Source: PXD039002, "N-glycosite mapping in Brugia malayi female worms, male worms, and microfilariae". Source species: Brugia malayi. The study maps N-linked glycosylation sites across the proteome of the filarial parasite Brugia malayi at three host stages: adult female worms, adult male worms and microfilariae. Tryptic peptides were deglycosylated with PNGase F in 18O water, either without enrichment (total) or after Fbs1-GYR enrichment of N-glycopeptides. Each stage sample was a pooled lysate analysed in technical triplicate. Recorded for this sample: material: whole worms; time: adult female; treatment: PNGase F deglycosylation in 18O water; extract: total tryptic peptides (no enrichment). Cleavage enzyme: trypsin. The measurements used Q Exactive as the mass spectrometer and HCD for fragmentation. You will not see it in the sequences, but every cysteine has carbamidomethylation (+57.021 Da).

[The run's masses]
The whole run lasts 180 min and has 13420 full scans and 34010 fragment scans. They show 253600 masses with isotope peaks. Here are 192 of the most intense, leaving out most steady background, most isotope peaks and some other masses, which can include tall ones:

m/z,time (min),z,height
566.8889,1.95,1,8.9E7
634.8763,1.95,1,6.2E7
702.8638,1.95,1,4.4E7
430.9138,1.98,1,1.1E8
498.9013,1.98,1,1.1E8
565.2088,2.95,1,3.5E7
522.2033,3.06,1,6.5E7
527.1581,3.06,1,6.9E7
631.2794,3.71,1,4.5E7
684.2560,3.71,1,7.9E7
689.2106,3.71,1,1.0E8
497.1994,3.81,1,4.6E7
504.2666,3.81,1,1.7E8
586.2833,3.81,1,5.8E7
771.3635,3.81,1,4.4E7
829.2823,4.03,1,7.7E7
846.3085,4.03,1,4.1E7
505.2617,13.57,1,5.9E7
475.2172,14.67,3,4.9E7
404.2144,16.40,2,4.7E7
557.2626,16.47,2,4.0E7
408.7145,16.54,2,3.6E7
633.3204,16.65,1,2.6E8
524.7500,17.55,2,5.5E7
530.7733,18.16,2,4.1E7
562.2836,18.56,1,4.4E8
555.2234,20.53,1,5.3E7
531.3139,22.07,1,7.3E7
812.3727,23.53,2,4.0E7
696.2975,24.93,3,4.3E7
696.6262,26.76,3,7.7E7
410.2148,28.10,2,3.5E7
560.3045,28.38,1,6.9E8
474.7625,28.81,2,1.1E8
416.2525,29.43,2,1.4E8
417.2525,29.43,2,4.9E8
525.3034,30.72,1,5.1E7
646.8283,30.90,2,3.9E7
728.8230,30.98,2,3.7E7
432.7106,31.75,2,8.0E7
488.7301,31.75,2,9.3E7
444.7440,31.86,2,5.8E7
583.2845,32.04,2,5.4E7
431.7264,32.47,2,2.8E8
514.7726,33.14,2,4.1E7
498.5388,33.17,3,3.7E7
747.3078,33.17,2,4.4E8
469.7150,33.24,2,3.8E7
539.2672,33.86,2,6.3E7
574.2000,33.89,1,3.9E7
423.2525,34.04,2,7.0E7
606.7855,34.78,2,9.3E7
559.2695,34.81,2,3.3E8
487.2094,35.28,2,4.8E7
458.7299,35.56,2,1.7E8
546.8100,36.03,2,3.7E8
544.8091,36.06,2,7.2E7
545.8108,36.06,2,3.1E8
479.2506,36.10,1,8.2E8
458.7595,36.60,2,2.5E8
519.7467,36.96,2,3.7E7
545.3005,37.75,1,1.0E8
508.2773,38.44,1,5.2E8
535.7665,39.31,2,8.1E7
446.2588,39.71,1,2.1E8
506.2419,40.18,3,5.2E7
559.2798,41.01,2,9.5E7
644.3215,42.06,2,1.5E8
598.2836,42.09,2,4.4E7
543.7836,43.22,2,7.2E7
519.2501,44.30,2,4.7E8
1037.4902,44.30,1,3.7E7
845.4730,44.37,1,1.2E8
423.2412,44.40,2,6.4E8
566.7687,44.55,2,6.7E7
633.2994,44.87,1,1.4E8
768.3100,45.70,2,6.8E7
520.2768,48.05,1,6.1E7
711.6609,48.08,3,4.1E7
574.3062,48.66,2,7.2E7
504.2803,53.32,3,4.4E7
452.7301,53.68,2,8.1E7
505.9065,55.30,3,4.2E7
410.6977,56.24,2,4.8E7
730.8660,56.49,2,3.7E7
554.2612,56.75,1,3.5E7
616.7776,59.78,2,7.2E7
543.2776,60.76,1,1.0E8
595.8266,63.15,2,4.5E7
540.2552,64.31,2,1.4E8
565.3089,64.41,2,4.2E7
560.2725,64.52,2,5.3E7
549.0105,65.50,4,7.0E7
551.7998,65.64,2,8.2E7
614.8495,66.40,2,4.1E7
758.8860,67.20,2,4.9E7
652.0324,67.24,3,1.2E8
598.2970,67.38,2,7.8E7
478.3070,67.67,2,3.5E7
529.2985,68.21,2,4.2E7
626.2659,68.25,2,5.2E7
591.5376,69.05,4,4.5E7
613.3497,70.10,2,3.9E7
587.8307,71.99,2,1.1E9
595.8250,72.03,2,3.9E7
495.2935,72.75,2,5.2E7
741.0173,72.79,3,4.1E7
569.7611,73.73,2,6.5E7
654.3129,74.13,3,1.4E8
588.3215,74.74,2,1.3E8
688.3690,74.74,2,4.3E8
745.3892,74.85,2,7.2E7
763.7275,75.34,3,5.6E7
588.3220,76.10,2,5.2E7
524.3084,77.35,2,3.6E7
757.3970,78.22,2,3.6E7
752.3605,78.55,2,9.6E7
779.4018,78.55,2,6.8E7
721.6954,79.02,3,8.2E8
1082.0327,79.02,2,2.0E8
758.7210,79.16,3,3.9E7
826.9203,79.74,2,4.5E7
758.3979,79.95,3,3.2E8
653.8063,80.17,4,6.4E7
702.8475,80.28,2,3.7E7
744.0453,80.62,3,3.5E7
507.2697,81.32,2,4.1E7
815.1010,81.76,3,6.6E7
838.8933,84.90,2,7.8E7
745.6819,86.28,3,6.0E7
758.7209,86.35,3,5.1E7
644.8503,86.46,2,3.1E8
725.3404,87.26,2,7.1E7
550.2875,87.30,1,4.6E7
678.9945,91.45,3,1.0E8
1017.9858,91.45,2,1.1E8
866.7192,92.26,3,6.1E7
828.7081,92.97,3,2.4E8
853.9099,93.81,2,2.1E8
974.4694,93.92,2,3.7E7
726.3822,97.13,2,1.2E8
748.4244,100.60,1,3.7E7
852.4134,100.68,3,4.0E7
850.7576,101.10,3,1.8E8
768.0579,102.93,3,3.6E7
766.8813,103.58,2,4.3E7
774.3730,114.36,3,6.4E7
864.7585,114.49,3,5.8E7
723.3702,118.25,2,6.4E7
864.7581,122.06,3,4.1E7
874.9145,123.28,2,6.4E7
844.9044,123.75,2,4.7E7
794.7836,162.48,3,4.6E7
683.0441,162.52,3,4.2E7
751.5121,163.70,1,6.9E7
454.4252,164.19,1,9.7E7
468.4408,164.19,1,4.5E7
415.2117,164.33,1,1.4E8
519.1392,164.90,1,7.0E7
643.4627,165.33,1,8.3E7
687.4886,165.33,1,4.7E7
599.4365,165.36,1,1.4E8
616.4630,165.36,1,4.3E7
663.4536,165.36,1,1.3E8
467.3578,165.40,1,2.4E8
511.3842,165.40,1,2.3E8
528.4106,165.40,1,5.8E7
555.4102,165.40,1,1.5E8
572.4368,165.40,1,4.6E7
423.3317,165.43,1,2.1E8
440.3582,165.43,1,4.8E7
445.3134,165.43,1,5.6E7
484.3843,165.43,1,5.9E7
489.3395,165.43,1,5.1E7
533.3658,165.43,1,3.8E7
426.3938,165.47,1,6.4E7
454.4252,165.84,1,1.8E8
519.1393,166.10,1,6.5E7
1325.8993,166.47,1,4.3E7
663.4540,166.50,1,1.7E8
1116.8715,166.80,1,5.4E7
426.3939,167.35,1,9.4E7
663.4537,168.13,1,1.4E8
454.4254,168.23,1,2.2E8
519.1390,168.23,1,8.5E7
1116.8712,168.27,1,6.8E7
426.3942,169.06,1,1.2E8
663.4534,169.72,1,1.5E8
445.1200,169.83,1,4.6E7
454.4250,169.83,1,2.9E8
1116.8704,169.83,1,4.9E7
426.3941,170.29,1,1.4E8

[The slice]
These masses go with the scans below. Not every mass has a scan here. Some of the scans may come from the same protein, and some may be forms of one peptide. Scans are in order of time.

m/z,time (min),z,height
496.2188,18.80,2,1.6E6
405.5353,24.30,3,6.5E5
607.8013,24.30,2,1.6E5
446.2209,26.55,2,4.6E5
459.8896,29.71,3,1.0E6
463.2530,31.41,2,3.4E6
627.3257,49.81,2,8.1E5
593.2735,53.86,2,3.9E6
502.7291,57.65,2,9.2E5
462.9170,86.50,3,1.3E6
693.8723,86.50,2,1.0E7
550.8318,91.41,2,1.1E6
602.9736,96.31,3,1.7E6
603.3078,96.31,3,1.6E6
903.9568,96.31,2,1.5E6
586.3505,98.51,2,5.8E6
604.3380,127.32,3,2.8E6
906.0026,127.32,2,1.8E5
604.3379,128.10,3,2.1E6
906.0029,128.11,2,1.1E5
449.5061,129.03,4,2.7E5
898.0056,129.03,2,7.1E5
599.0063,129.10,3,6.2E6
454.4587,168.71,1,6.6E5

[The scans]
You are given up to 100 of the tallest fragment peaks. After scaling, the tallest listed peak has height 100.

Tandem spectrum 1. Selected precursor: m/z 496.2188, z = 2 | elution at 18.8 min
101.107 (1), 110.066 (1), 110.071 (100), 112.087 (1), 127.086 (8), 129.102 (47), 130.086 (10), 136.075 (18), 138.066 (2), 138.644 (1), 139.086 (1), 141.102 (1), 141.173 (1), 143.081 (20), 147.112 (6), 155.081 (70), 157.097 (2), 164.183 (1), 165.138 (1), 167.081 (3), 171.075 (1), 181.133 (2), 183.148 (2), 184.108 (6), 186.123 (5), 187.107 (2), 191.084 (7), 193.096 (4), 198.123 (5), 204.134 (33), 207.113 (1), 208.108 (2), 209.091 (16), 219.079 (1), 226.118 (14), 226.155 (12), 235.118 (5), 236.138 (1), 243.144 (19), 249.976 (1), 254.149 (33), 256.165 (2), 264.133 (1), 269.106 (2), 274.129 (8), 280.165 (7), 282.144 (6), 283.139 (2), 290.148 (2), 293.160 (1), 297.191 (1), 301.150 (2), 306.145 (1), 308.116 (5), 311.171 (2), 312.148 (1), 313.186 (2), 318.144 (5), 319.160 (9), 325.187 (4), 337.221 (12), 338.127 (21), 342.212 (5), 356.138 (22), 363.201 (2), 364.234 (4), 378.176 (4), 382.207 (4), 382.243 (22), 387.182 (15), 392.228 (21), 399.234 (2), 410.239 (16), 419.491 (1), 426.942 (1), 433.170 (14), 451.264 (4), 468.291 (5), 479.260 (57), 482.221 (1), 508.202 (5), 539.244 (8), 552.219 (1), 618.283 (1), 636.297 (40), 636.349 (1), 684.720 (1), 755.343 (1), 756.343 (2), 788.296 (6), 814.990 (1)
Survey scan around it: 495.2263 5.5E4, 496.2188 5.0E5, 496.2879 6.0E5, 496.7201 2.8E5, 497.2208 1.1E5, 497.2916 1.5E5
Annotated peaks: 147.112 [y1] | 204.134 [y2] | 319.160 [y3] | 482.221 [y4] | 539.244 [y5] | 636.297 [y6] | 387.182 [y7²⁺] | 219.079 [b2] | 356.138 [b3] | 788.296 [b7] | 129.102 [y1-H2O] | 130.086 [y1-NH3] | 186.123 [y2-H2O] | 187.107 [y2-NH3] | 301.150 [y3-H2O] | 618.283 [y6-H2O] | 755.343 [y7-H2O] | 378.176 [y7-H2O²⁺] | 338.127 [b3-H2O] | 191.084 [a2] | 318.144 [internal PGY] | 433.170 [internal PGYD] | 101.107 [immonium K] | 110.071 [immonium H] | 136.075 [immonium Y]
Best candidate: SMHPGYDGK
Reliability: 99%

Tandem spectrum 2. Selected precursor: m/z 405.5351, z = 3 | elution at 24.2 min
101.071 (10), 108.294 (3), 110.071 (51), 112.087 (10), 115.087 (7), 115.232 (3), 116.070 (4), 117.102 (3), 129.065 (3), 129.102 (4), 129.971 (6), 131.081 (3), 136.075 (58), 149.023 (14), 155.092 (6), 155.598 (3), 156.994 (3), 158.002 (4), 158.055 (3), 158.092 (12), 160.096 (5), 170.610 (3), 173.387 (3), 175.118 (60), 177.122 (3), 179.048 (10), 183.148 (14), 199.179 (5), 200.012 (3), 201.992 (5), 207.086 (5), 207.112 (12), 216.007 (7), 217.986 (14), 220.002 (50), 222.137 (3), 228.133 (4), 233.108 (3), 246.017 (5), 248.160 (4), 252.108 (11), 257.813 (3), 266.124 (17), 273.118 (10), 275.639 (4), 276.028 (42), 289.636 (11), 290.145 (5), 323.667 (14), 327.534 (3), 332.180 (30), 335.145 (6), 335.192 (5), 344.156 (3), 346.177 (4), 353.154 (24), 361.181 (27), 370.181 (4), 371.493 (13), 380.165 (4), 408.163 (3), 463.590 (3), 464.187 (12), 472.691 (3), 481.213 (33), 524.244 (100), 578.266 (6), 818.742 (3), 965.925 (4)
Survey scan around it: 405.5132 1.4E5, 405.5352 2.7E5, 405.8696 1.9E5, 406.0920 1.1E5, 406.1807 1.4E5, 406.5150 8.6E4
Annotated peaks: 175.118 [y1] | 290.145 [y2] | 361.181 [y3] | 524.244 [y4] | 353.154 [b3] | 481.213 [b4] | 578.266 [b5] | 289.636 [b5²⁺] | 346.177 [b6²⁺] | 158.092 [y1-NH3] | 273.118 [y2-NH3] | 344.156 [y3-NH3] | 335.145 [b3-H2O] | 464.187 [b4-NH3] | 252.108 [internal NH] | 266.124 [internal HQ] | 380.165 [internal NHQ] | 101.071 [immonium Q] | 110.071 [immonium H] | 112.087 [immonium R-NH3] | 136.075 [immonium Y]
Best candidate: TNHQPIYADR
Reliability: 99%

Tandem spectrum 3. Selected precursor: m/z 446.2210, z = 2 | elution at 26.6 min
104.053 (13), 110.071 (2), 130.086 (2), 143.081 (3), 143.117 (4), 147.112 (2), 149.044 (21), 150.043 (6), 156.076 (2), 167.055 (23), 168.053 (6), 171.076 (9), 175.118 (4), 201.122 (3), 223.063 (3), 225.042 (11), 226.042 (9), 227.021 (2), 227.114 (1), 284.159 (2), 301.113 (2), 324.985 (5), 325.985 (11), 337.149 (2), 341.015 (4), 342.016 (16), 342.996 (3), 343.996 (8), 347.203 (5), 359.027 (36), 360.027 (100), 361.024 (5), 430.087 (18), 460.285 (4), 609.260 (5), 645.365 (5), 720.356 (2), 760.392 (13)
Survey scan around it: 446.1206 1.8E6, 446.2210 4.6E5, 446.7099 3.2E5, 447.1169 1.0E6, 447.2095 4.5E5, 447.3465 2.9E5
Annotated peaks: 175.118 [y1] | 347.203 [y3] | 460.285 [y4] | 645.365 [y6] | 760.392 [y7] | 104.053 [immonium M]
Best candidate: MDGQLATR
Reliability: 90%

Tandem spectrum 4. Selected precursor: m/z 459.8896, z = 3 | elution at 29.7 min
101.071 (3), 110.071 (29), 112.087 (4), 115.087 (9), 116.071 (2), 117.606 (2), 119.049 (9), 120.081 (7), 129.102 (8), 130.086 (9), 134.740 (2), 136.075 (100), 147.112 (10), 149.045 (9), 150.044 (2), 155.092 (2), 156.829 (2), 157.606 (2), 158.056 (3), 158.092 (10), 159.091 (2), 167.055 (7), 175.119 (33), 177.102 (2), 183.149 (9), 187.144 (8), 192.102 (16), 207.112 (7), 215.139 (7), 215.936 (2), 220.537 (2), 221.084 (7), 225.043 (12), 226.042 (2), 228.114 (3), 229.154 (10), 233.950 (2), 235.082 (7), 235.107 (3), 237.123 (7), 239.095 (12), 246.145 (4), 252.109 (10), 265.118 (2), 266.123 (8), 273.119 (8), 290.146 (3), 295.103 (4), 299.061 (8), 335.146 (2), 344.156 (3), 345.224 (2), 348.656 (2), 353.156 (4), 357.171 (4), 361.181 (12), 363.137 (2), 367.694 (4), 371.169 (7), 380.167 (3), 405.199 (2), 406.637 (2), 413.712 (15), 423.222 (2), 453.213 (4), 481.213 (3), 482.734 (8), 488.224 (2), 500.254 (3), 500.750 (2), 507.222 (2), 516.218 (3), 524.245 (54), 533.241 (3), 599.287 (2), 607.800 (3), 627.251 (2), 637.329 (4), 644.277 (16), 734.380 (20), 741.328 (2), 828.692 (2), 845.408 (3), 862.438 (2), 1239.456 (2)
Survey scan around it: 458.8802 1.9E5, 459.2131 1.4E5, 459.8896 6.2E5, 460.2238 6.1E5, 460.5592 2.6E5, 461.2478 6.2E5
Relative to scan 2, the neutral mass is about 163.06 Da heavier. Shared peaks include that scan's y1, y2, y3 and y4. Moved by the same mass, divided by the ion's charge: that scan's b3 to 516.218 (b4 here), b4 to 644.277 (b5 here), b5 to 741.328 (b6 here), b5²⁺ to 371.169 (b6²⁺ here).
Annotated peaks: 175.119 [y1] | 290.146 [y2] | 361.181 [y3] | 524.245 [y4] | 637.329 [y5] | 734.380 [y6] | 367.694 [y6²⁺] | 862.438 [y7] | 500.254 [y8²⁺] | 607.800 [y10²⁺] | 265.118 [b2] | 516.218 [b4] | 644.277 [b5] | 741.328 [b6] | 371.169 [b6²⁺] | 158.092 [y1-NH3] | 273.119 [y2-NH3] | 344.156 [y3-NH3] | 507.222 [y4-NH3] | 845.408 [y7-NH3] | 599.287 [y10-NH3²⁺] | 627.251 [b5-NH3] | 237.123 [a2] | 488.224 [a4] | 207.112 [internal YA-CO] | 235.107 [internal YA] | 252.109 [internal NH] | 266.123 [internal HQ] | 335.146 [internal TNH-H2O] | 353.156 [internal TNH] | 380.167 [internal NHQ] | 481.213 [internal TNHQ] | 101.071 [immonium Q] | 110.071 [immonium H] | 112.087 [immonium R-NH3] | 136.075 [immonium Y]
Best candidate: YTNHQPIYADR
Reliability: 99%

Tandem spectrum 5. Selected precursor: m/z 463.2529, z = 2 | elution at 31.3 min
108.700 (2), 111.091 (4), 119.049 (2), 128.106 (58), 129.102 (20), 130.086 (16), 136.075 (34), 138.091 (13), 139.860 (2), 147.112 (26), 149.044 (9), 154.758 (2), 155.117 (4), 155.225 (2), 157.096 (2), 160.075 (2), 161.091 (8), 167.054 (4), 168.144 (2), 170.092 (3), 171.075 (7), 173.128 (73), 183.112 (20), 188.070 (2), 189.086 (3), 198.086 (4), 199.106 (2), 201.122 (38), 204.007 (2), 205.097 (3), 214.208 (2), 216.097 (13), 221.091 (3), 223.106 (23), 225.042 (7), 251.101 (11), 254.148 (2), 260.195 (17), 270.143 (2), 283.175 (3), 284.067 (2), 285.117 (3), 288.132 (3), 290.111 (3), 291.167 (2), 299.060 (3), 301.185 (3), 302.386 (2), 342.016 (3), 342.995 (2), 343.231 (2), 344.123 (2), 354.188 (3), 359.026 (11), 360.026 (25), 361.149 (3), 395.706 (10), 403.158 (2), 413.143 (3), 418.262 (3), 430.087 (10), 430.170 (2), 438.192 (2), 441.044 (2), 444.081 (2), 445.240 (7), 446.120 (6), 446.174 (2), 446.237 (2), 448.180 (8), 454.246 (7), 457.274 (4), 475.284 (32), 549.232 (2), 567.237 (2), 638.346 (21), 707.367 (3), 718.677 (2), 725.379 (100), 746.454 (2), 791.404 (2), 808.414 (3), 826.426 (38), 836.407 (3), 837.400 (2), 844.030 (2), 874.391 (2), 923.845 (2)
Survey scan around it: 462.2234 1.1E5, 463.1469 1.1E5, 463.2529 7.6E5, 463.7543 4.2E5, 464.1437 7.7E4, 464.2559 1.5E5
Annotated peaks: 147.112 [y1] | 260.195 [y2] | 418.262 [y4] | 475.284 [y5] | 638.346 [y6] | 725.379 [y7] | 826.426 [y8] | 201.122 [b2] | 129.102 [y1-H2O] | 130.086 [y1-NH3] | 343.231 [y3-H2O] | 457.274 [y5-H2O] | 707.367 [y7-H2O] | 354.188 [y7-H2O²⁺] | 808.414 [y8-H2O] | 183.112 [b2-H2O] | 270.143 [b3-H2O] | 173.128 [a2] | 454.246 [precursor-H2O²⁺] | 161.091 [internal TS-CO] | 171.075 [internal TS-H2O] | 189.086 [internal TS] | 198.086 [internal GGT-H2O] | 216.097 [internal GGT] | 221.091 [internal YG] | 223.106 [internal SY-CO] | 251.101 [internal SY] | 136.075 [immonium Y]
Best candidate: VTSYGGTLK
Reliability: 99%

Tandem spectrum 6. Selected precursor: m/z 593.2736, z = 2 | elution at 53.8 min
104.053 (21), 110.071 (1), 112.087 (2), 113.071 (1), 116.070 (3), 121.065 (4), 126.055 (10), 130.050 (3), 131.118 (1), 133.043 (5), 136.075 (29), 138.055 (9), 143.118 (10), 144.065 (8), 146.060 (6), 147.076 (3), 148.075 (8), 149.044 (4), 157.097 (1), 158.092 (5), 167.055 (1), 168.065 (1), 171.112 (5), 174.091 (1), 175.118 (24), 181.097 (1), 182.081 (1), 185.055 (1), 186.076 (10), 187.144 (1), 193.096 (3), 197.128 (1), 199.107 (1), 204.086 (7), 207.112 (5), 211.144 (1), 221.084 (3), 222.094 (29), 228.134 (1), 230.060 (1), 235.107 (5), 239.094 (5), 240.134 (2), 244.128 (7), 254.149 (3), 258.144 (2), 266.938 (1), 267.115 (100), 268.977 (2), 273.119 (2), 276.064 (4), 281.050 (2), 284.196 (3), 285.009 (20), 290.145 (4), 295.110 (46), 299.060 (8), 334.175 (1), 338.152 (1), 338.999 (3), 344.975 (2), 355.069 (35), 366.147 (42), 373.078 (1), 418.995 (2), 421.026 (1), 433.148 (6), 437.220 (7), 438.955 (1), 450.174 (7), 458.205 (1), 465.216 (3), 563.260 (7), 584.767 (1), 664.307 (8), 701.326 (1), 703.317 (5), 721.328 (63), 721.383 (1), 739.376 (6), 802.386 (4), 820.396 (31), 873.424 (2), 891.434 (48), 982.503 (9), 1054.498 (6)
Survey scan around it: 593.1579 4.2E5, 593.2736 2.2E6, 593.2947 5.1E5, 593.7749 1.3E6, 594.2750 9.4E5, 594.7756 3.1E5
Annotated peaks: 175.118 [y1] | 290.145 [y2] | 450.174 [y3] | 563.260 [y4] | 664.307 [y5] | 721.328 [y6] | 820.396 [y7] | 891.434 [y8] | 1054.498 [y9] | 295.110 [b2] | 366.147 [b3] | 465.216 [b4] | 158.092 [y1-NH3] | 273.119 [y2-NH3] | 433.148 [y3-NH3] | 703.317 [y6-H2O] | 802.386 [y7-H2O] | 873.424 [y8-H2O] | 267.115 [a2] | 338.152 [a3] | 437.220 [a4] | 143.118 [internal AV-CO] | 157.097 [internal VG] | 171.112 [internal AV] | 207.112 [internal YA-CO] | 228.134 [internal AVG] | 235.107 [internal YA] | 240.134 [internal VGT-H2O] | 258.144 [internal VGT] | 276.064 [internal CD] | 334.175 [internal YAV] | 104.053 [immonium M] | 112.087 [immonium R-NH3] | 133.043 [immonium C(cam)] | 136.075 [immonium Y]
Best candidate: MYAVGTLCDR
Reliability: 99%

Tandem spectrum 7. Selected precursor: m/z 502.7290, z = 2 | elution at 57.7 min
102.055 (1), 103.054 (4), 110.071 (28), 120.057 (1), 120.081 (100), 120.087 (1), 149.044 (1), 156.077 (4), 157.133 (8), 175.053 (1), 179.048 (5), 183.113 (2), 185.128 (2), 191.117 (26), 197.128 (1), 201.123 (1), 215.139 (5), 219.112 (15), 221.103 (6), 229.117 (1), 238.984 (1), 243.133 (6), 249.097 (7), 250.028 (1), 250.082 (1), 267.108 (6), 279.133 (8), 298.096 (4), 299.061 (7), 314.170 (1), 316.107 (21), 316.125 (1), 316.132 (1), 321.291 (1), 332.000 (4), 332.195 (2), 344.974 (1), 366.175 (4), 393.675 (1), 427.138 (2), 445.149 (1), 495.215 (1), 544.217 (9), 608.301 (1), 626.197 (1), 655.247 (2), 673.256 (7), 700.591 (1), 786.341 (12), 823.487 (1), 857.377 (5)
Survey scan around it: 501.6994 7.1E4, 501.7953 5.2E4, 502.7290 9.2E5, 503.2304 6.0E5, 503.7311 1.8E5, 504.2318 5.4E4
Annotated peaks: 179.048 [y1] | 316.107 [y2] | 445.149 [y3] | 544.217 [y4] | 673.256 [y5] | 786.341 [y6] | 393.675 [y6²⁺] | 857.377 [y7] | 219.112 [b2] | 332.195 [b3] | 298.096 [y2-H2O] | 427.138 [y3-H2O] | 655.247 [y5-H2O] | 191.117 [a2] | 157.133 [internal AL-CO] | 185.128 [internal AL] | 201.123 [internal EV-CO] | 215.139 [internal LE-CO] | 229.117 [internal EV] | 243.133 [internal LE] | 249.097 [internal EH-H2O] | 267.108 [internal EH] | 314.170 [internal ALE] | 366.175 [internal VEH] | 495.215 [internal EVEH] | 102.055 [immonium E] | 110.071 [immonium H] | 120.081 [immonium F]
Best candidate: FALEVEHC
Reliability: 99%

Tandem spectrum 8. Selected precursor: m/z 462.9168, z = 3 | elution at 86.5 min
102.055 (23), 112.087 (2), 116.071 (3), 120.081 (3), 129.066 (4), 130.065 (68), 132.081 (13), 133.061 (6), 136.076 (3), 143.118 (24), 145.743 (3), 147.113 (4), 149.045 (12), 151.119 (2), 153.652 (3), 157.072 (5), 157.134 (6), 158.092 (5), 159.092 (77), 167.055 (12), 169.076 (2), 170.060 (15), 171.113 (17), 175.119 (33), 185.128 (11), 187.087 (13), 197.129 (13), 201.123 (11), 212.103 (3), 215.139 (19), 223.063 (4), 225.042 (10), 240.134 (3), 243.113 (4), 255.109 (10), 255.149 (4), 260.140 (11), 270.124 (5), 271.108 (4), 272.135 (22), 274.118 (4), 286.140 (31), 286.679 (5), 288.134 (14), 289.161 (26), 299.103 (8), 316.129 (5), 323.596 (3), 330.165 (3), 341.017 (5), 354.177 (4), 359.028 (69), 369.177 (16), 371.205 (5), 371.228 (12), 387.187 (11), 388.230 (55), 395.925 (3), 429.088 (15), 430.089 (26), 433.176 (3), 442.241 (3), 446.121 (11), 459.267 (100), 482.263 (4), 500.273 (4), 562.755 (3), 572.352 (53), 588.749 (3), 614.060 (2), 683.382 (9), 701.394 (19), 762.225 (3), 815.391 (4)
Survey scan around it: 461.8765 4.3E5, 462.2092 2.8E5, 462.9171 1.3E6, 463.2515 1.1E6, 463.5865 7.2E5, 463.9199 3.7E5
Annotated peaks: 175.119 [y1] | 289.161 [y2] | 388.230 [y3] | 459.267 [y4] | 572.352 [y5] | 286.679 [y5²⁺] | 701.394 [y6] | 171.113 [b2] | 286.140 [b3] | 500.273 [b5] | 815.391 [b7] | 158.092 [y1-NH3] | 272.135 [y2-NH3] | 371.205 [y3-NH3] | 442.241 [y4-NH3] | 683.382 [y6-H2O] | 482.263 [b5-H2O] | 143.118 [a2] | 157.134 [internal IA-CO] | 185.128 [internal IA] | 197.129 [internal IT-H2O] | 215.139 [internal IT] | 260.140 [internal TW-CO] | 270.124 [internal TW-H2O] | 288.134 [internal TW] | 316.129 [internal WE] | 330.165 [internal DIT] | 387.187 [internal GDIT] | 102.055 [immonium E] | 112.087 [immonium R-NH3] | 159.092 [immonium W]
Best candidate: LGDITWEIAVNR
Reliability: 98%

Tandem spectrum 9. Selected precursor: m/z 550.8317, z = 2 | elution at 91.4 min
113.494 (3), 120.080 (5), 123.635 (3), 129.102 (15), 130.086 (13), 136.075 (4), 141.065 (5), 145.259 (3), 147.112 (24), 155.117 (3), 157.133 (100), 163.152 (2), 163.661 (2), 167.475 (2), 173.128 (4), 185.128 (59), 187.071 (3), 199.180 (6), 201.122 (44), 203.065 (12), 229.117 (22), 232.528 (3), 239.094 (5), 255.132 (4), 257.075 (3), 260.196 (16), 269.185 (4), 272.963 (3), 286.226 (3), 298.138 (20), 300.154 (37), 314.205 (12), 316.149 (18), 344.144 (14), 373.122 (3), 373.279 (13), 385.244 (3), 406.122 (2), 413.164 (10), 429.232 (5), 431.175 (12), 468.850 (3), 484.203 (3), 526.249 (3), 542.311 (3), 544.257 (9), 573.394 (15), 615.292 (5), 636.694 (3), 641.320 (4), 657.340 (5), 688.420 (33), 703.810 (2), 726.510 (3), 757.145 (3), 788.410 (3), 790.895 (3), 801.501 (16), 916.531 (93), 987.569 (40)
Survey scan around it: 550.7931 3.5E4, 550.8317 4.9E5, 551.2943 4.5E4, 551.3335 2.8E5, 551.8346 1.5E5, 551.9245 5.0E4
Annotated peaks: 147.112 [y1] | 260.196 [y2] | 373.279 [y3] | 573.394 [y5] | 688.420 [y6] | 801.501 [y7] | 916.531 [y8] | 987.569 [y9] | 185.128 [b2] | 300.154 [b3] | 615.292 [b6] | 129.102 [y1-H2O] | 130.086 [y1-NH3] | 157.133 [a2] | 542.311 [precursor-NH3²⁺] | 173.128 [internal SL-CO] | 187.071 [internal AD] | 201.122 [internal SL] | 203.065 [internal DS] | 229.117 [internal DL] | 298.138 [internal LDS-H2O] | 314.205 [internal SLL] | 316.149 [internal LDS] | 344.144 [internal DLD] | 429.232 [internal LDSL] | 431.175 [internal DLDS]
Best candidate: LADLDSLLIK
Reliability: 99%

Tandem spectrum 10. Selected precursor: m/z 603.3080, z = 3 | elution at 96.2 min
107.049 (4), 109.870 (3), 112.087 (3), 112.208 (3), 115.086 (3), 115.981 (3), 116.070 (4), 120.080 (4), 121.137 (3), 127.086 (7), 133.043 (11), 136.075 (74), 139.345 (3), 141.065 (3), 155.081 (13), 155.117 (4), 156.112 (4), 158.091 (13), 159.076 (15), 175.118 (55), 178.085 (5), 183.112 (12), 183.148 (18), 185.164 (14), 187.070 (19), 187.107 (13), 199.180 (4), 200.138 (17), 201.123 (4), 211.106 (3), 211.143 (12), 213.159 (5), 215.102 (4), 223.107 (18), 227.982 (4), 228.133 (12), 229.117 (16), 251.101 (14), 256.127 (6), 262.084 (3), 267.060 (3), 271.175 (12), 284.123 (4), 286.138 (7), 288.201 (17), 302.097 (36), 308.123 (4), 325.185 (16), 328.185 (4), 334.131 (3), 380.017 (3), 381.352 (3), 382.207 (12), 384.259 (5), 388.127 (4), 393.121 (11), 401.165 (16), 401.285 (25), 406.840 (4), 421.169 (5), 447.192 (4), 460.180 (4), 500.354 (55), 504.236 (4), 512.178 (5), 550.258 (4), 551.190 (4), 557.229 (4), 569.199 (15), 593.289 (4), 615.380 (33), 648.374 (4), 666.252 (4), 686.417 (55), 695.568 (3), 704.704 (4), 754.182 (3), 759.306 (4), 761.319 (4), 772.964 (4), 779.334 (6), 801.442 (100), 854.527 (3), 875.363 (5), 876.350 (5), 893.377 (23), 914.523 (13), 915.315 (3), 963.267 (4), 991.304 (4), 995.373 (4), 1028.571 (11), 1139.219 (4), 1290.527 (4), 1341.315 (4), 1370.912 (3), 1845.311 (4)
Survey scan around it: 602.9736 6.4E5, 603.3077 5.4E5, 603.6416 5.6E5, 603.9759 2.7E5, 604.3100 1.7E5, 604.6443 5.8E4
Annotated peaks: 175.118 [y1] | 288.201 [y2] | 401.285 [y3] | 500.354 [y4] | 615.380 [y5] | 686.417 [y6] | 801.442 [y7] | 914.523 [y8] | 1028.571 [y9] | 251.101 [b2] | 512.178 [b4] | 569.199 [b5] | 666.252 [b6] | 779.334 [b7] | 893.377 [b8] | 158.091 [y1-NH3] | 271.175 [y2-NH3] | 384.259 [y3-NH3] | 393.121 [b3-H2O] | 551.190 [b5-H2O] | 761.319 [b7-H2O] | 875.363 [b8-H2O] | 876.350 [b8-NH3] | 1290.527 [b12-NH3] | 223.107 [a2] | 127.086 [internal GP-CO] | 141.065 [internal TG-H2O] | 155.081 [internal GP] | 159.076 [internal TG] | 183.148 [internal PL-CO] | 185.164 [internal VI-CO] | 187.070 [internal DA] | 187.107 [internal DV-CO] | 200.138 [internal LN-CO] | 201.123 [internal ID-CO] | 211.143 [internal PL] | 213.159 [internal VI] | 215.102 [internal DV] | 228.133 [internal LN] | 229.117 [internal ID] | 256.127 [internal TGP] | 262.084 [internal CT] | 286.138 [internal ADV] | 302.097 [internal DAD] | 325.185 [internal PLN] | 328.185 [internal DVI] | 382.207 [internal GPLN] | 401.165 [internal DADV] | 112.087 [immonium R-NH3] | 133.043 [immonium C(cam)] | 136.075 [immonium Y]
Best candidate: YSCTGPLNIDADVILR with an M+1 precursor
Reliability: 99%

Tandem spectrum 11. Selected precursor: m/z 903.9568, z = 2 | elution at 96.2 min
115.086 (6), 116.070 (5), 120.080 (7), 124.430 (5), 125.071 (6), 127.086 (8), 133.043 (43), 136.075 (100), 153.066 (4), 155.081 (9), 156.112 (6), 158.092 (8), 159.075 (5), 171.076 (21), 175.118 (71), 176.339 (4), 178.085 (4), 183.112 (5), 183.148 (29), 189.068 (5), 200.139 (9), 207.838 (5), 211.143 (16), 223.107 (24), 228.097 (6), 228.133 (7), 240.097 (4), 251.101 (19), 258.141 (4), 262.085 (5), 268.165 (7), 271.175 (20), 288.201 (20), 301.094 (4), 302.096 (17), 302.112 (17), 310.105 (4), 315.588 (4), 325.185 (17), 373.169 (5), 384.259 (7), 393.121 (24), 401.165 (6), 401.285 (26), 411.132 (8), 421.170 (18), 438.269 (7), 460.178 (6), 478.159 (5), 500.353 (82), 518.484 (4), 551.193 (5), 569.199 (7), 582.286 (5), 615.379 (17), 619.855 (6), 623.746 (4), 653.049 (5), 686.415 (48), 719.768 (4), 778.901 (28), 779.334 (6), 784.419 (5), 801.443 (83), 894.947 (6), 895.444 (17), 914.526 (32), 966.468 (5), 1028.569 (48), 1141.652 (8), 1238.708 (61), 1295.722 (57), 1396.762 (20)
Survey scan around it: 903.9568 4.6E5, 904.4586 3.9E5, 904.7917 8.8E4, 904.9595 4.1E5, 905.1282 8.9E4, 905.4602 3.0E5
Annotated peaks: 175.118 [y1] | 288.201 [y2] | 401.285 [y3] | 500.353 [y4] | 615.379 [y5] | 686.415 [y6] | 801.443 [y7] | 914.526 [y8] | 1028.569 [y9] | 1141.652 [y10] | 1238.708 [y11] | 619.855 [y11²⁺] | 1295.722 [y12] | 1396.762 [y13] | 778.901 [y14²⁺] | 251.101 [b2] | 411.132 [b3] | 569.199 [b5] | 779.334 [b7] | 158.092 [y1-NH3] | 271.175 [y2-NH3] | 384.259 [y3-NH3] | 784.419 [y7-NH3] | 393.121 [b3-H2O] | 551.193 [b5-H2O] | 223.107 [a2] | 894.947 [precursor-H2O²⁺] | 895.444 [precursor-NH3²⁺] | 127.086 [internal GP-CO] | 155.081 [internal GP] | 159.075 [internal TG] | 183.148 [internal PL-CO] | 200.139 [internal LN-CO] | 211.143 [internal PL] | 228.133 [internal LN] | 262.085 [internal CT] | 268.165 [internal GPL] | 302.096 [internal DAD] | 325.185 [internal PLN] | 401.165 [internal DADV] | 438.269 [internal PLNI] | 133.043 [immonium C(cam)] | 136.075 [immonium Y]
Best candidate: YSCTGPLNIDADVILR
Reliability: 99%

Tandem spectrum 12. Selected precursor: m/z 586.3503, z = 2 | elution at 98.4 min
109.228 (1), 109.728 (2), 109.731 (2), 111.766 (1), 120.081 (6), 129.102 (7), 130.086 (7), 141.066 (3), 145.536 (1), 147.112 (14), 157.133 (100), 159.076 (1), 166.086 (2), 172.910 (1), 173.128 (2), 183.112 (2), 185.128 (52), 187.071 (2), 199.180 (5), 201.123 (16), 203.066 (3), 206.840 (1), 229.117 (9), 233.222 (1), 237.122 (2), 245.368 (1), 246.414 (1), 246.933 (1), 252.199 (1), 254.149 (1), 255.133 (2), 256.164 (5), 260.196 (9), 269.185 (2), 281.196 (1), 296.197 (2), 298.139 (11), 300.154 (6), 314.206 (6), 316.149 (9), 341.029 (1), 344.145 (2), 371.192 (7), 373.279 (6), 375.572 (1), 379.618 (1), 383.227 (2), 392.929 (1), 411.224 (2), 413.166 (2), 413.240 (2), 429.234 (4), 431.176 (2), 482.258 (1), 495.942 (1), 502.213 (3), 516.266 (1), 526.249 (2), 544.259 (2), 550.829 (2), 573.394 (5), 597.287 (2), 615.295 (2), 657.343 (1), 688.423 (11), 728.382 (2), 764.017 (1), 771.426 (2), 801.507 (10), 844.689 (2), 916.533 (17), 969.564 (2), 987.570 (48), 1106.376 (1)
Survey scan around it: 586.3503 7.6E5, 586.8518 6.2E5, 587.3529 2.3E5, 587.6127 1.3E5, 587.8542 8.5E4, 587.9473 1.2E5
Against scan 9, the neutral mass is about 71.04 Da heavier. The peaks in common include that scan's y1, y2, y3, y5, y6, y7, y8 and y9. Shifted by that mass: scan 9's b2 to 256.164 (b3 here), b3 to 371.192 (b4 here).
Annotated peaks: 147.112 [y1] | 260.196 [y2] | 373.279 [y3] | 573.394 [y5] | 688.423 [y6] | 801.507 [y7] | 916.533 [y8] | 987.570 [y9] | 550.829 [y10²⁺] | 185.128 [b2] | 256.164 [b3] | 371.192 [b4] | 129.102 [y1-H2O] | 130.086 [y1-NH3] | 969.564 [y9-H2O] | 157.133 [a2] | 159.076 [internal AD-CO] | 173.128 [internal SL-CO] | 183.112 [internal SL-H2O] | 187.071 [internal AD] | 201.123 [internal SL] | 203.066 [internal DS] | 229.117 [internal DL] | 296.197 [internal SLL-H2O] | 298.139 [internal LDS-H2O] | 300.154 [internal LAD] | 314.206 [internal SLL] | 316.149 [internal LDS] | 344.145 [internal DLD] | 413.240 [internal LADL] | 429.234 [internal LDSL] | 431.176 [internal DLDS]
Best candidate: ALADLDSLLIK
Reliability: 99%

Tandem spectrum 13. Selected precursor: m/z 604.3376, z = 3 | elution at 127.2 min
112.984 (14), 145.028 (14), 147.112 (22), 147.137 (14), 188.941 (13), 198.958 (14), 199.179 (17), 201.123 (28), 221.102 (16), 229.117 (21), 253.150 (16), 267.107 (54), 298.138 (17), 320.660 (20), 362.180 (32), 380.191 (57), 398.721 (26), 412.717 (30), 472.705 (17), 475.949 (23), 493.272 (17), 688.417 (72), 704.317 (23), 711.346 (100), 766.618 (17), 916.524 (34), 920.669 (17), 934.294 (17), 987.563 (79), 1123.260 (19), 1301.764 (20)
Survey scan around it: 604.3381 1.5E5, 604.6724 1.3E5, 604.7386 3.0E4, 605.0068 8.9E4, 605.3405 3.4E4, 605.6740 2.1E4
Against scan 12, this peptide measures about 639.30 Da heavier. Shared peaks include scan 12's y1, y6, y8 and y9.
Annotated peaks: 147.112 [y1] | 688.417 [y6] | 916.524 [y8] | 987.563 [y9] | 267.107 [b2] | 380.191 [b3] | 493.272 [b4] | 320.660 [b5²⁺] | 711.346 [b6] | 412.717 [b7²⁺] | 362.180 [b3-H2O] | 201.123 [internal SL] | 229.117 [internal DL]
Best candidate: EHLLM[+15.9949]ALADLDSLLIK
Reliability: 99%

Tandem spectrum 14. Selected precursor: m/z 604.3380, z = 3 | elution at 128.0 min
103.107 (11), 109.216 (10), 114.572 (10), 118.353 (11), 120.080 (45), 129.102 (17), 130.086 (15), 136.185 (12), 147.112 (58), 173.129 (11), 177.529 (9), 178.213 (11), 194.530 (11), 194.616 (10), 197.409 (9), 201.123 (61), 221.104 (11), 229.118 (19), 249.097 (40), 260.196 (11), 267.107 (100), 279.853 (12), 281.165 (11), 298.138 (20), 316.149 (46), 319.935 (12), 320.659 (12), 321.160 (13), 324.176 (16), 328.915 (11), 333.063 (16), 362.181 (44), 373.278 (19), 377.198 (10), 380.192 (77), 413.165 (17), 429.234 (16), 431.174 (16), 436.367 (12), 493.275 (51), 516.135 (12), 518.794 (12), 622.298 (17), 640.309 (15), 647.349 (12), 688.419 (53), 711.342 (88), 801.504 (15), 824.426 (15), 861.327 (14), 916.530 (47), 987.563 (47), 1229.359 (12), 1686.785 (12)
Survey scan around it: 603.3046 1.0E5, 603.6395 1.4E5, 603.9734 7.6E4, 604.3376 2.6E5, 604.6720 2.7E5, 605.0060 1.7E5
The same precursor as scan 13. Recurring here: scan 13's b3, b4, b5²⁺, b6, y1, y6, y8 and y9.
Annotated peaks: 147.112 [y1] | 260.196 [y2] | 373.278 [y3] | 688.419 [y6] | 801.504 [y7] | 916.530 [y8] | 987.563 [y9] | 267.107 [b2] | 380.192 [b3] | 493.275 [b4] | 640.309 [b5] | 320.659 [b5²⁺] | 711.342 [b6] | 824.426 [b7] | 129.102 [y1-H2O] | 130.086 [y1-NH3] | 249.097 [b2-H2O] | 362.181 [b3-H2O] | 622.298 [b5-H2O] | 647.349 [b6-CH4SO] | 173.129 [internal SL-CO] | 201.123 [internal SL] | 229.118 [internal DL] | 298.138 [internal LDS-H2O] | 316.149 [internal LDS] | 429.234 [internal LDSL] | 431.174 [internal DLDS]
Best candidate: EHLLM[+15.9949]ALADLDSLLIK
Reliability: 99%

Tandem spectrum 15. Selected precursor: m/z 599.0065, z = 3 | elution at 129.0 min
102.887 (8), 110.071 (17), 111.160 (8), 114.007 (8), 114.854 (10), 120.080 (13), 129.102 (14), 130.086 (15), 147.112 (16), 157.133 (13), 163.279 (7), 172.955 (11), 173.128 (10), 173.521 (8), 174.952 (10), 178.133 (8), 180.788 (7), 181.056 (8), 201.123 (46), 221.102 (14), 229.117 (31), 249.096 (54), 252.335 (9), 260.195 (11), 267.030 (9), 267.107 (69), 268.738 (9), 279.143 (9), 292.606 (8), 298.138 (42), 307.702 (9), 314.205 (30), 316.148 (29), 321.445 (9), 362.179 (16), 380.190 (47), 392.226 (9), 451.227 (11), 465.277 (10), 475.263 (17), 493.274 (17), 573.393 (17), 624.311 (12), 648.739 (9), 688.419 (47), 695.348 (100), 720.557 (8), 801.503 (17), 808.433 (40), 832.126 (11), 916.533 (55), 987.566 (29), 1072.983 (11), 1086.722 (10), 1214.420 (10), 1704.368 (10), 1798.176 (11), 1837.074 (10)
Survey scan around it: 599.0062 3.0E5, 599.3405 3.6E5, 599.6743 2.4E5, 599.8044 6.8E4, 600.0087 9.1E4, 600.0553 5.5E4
Relative to scan 13, the neutral mass is about 15.99 Da lighter. Shared peaks include that scan's b2, b3, b4, y1, y6, y8 and y9. Moved by the same mass: scan 13's b6 to 695.348.
Annotated peaks: 147.112 [y1] | 260.195 [y2] | 573.393 [y5] | 688.419 [y6] | 801.503 [y7] | 916.533 [y8] | 987.566 [y9] | 267.107 [b2] | 380.190 [b3] | 493.274 [b4] | 624.311 [b5] | 695.348 [b6] | 808.433 [b7] | 129.102 [y1-H2O] | 130.086 [y1-NH3] | 249.096 [b2-H2O] | 362.179 [b3-H2O] | 475.263 [b4-H2O] | 465.277 [a4] | 173.128 [internal SL-CO] | 201.123 [internal SL] | 229.117 [internal DL] | 298.138 [internal LDS-H2O] | 314.205 [internal SLL] | 316.148 [internal LDS] | 110.071 [immonium H]
Best candidate: EHLLMALADLDSLLIK
Reliability: 99%

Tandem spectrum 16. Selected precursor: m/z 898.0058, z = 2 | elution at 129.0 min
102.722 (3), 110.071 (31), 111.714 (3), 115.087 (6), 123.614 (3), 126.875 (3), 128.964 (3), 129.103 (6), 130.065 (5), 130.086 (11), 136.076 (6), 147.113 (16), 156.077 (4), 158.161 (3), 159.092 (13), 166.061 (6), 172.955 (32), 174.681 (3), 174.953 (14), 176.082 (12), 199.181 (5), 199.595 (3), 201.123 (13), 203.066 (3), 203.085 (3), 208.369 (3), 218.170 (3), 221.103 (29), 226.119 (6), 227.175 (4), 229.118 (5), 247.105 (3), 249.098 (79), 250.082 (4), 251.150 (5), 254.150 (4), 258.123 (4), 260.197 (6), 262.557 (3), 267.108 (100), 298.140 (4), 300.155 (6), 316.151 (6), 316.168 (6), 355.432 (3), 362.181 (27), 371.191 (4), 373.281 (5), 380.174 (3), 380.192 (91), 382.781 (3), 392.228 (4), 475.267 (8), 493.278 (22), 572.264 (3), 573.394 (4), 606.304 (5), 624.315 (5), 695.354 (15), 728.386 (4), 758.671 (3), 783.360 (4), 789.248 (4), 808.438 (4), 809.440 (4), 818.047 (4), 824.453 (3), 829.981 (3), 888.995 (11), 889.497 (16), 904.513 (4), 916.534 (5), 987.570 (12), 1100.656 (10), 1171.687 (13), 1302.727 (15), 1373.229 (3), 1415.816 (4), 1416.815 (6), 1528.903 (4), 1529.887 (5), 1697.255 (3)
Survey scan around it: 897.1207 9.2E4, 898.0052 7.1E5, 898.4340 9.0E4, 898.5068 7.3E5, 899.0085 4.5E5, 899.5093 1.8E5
Same neutral mass as scan 15, in a different charge state and at about the same time. Recurring here: scan 15's b5, b6, b7, y1, y2, y5, y8 and y9.
Annotated peaks: 147.113 [y1] | 260.197 [y2] | 373.281 [y3] | 573.394 [y5] | 916.534 [y8] | 987.570 [y9] | 1100.656 [y10] | 1171.687 [y11] | 1302.727 [y12] | 1415.816 [y13] | 1528.903 [y14] | 267.108 [b2] | 380.192 [b3] | 493.278 [b4] | 624.315 [b5] | 695.354 [b6] | 808.438 [b7] | 129.103 [y1-H2O] | 130.086 [y1-NH3] | 249.098 [b2-H2O] | 362.181 [b3-H2O] | 475.267 [b4-H2O] | 606.304 [b5-H2O] | 888.995 [precursor-H2O²⁺] | 889.497 [precursor-NH3²⁺] | 199.181 [internal LL-CO] | 201.123 [internal SL] | 203.066 [internal DS] | 203.085 [internal MA] | 227.175 [internal LL] | 229.118 [internal DL] | 251.150 [internal HL] | 298.140 [internal LDS-H2O] | 300.155 [internal LAD] | 316.151 [internal LDS] | 316.168 [internal LMA] | 371.191 [internal ALAD] | 110.071 [immonium H] | 1416.815 [y13 13C]
Best candidate: EHLLMALADLDSLLIK
Reliability: 99%

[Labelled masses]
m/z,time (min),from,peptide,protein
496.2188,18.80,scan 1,SMHPGYDGK,"UNC-52/Perlecan, putative (A0A4E9FES7)"
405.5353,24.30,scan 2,TNHQPIYADR,"UNC-52/Perlecan, putative (A0A4E9FES7)"
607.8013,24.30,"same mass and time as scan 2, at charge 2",TNHQPIYADR,"UNC-52/Perlecan, putative (A0A4E9FES7)"
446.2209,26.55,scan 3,MDGQLATR,"UNC-52/Perlecan, putative (A0A4E9FES7)"
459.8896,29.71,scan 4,YTNHQPIYADR,"UNC-52/Perlecan, putative (A0A4E9FES7)"
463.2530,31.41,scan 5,VTSYGGTLK,"UNC-52/Perlecan, putative (A0A4E9FES7)"
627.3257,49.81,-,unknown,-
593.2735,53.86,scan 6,MYAVGTLCDR,"UNC-52/Perlecan, putative (A0A4E9FES7)"
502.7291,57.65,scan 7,FALEVEHC,"UNC-52/Perlecan, putative (A0A4E9FES7)"
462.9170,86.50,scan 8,LGDITWEIAVNR,"UNC-52/Perlecan, putative (A0A4E9FES7)"
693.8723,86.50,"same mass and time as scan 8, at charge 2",LGDITWEIAVNR,"UNC-52/Perlecan, putative (A0A4E9FES7)"
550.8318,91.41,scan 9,LADLDSLLIK,"UNC-52/Perlecan, putative (A0A4E9FES7)"
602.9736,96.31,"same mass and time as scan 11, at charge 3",YSCTGPLNIDADVILR,"UNC-52/Perlecan, putative (A0A4E9FES7)"
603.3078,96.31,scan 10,YSCTGPLNIDADVILR with an M+1 precursor,"UNC-52/Perlecan, putative (A0A4E9FES7)"
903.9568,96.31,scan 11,YSCTGPLNIDADVILR,"UNC-52/Perlecan, putative (A0A4E9FES7)"
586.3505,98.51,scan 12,ALADLDSLLIK,"UNC-52/Perlecan, putative (A0A4E9FES7)"
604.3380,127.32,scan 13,EHLLM[+15.9949]ALADLDSLLIK,"UNC-52/Perlecan, putative (A0A4E9FES7)"
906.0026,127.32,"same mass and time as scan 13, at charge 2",EHLLM[+15.9949]ALADLDSLLIK,"UNC-52/Perlecan, putative (A0A4E9FES7)"
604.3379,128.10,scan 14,EHLLM[+15.9949]ALADLDSLLIK,"UNC-52/Perlecan, putative (A0A4E9FES7)"
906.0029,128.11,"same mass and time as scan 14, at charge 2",EHLLM[+15.9949]ALADLDSLLIK,"UNC-52/Perlecan, putative (A0A4E9FES7)"
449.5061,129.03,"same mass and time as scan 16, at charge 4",EHLLMALADLDSLLIK,"UNC-52/Perlecan, putative (A0A4E9FES7)"
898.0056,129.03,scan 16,EHLLMALADLDSLLIK,"UNC-52/Perlecan, putative (A0A4E9FES7)"
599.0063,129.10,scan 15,EHLLMALADLDSLLIK,"UNC-52/Perlecan, putative (A0A4E9FES7)"
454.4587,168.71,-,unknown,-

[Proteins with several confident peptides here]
- Scans 1, 2, 3, 4, 5, 6, 7, 8, 9, 10, 11, 12, 13, 14, 15 and 16: 12 peptides of UNC-52/Perlecan, putative (Bm8494, A0A4E9FES7). These scans cover residues 601-612, 618-625, 671-679, 684-693, 794-802, 807-822, 830-840 and 856-879 of its 3391 residues.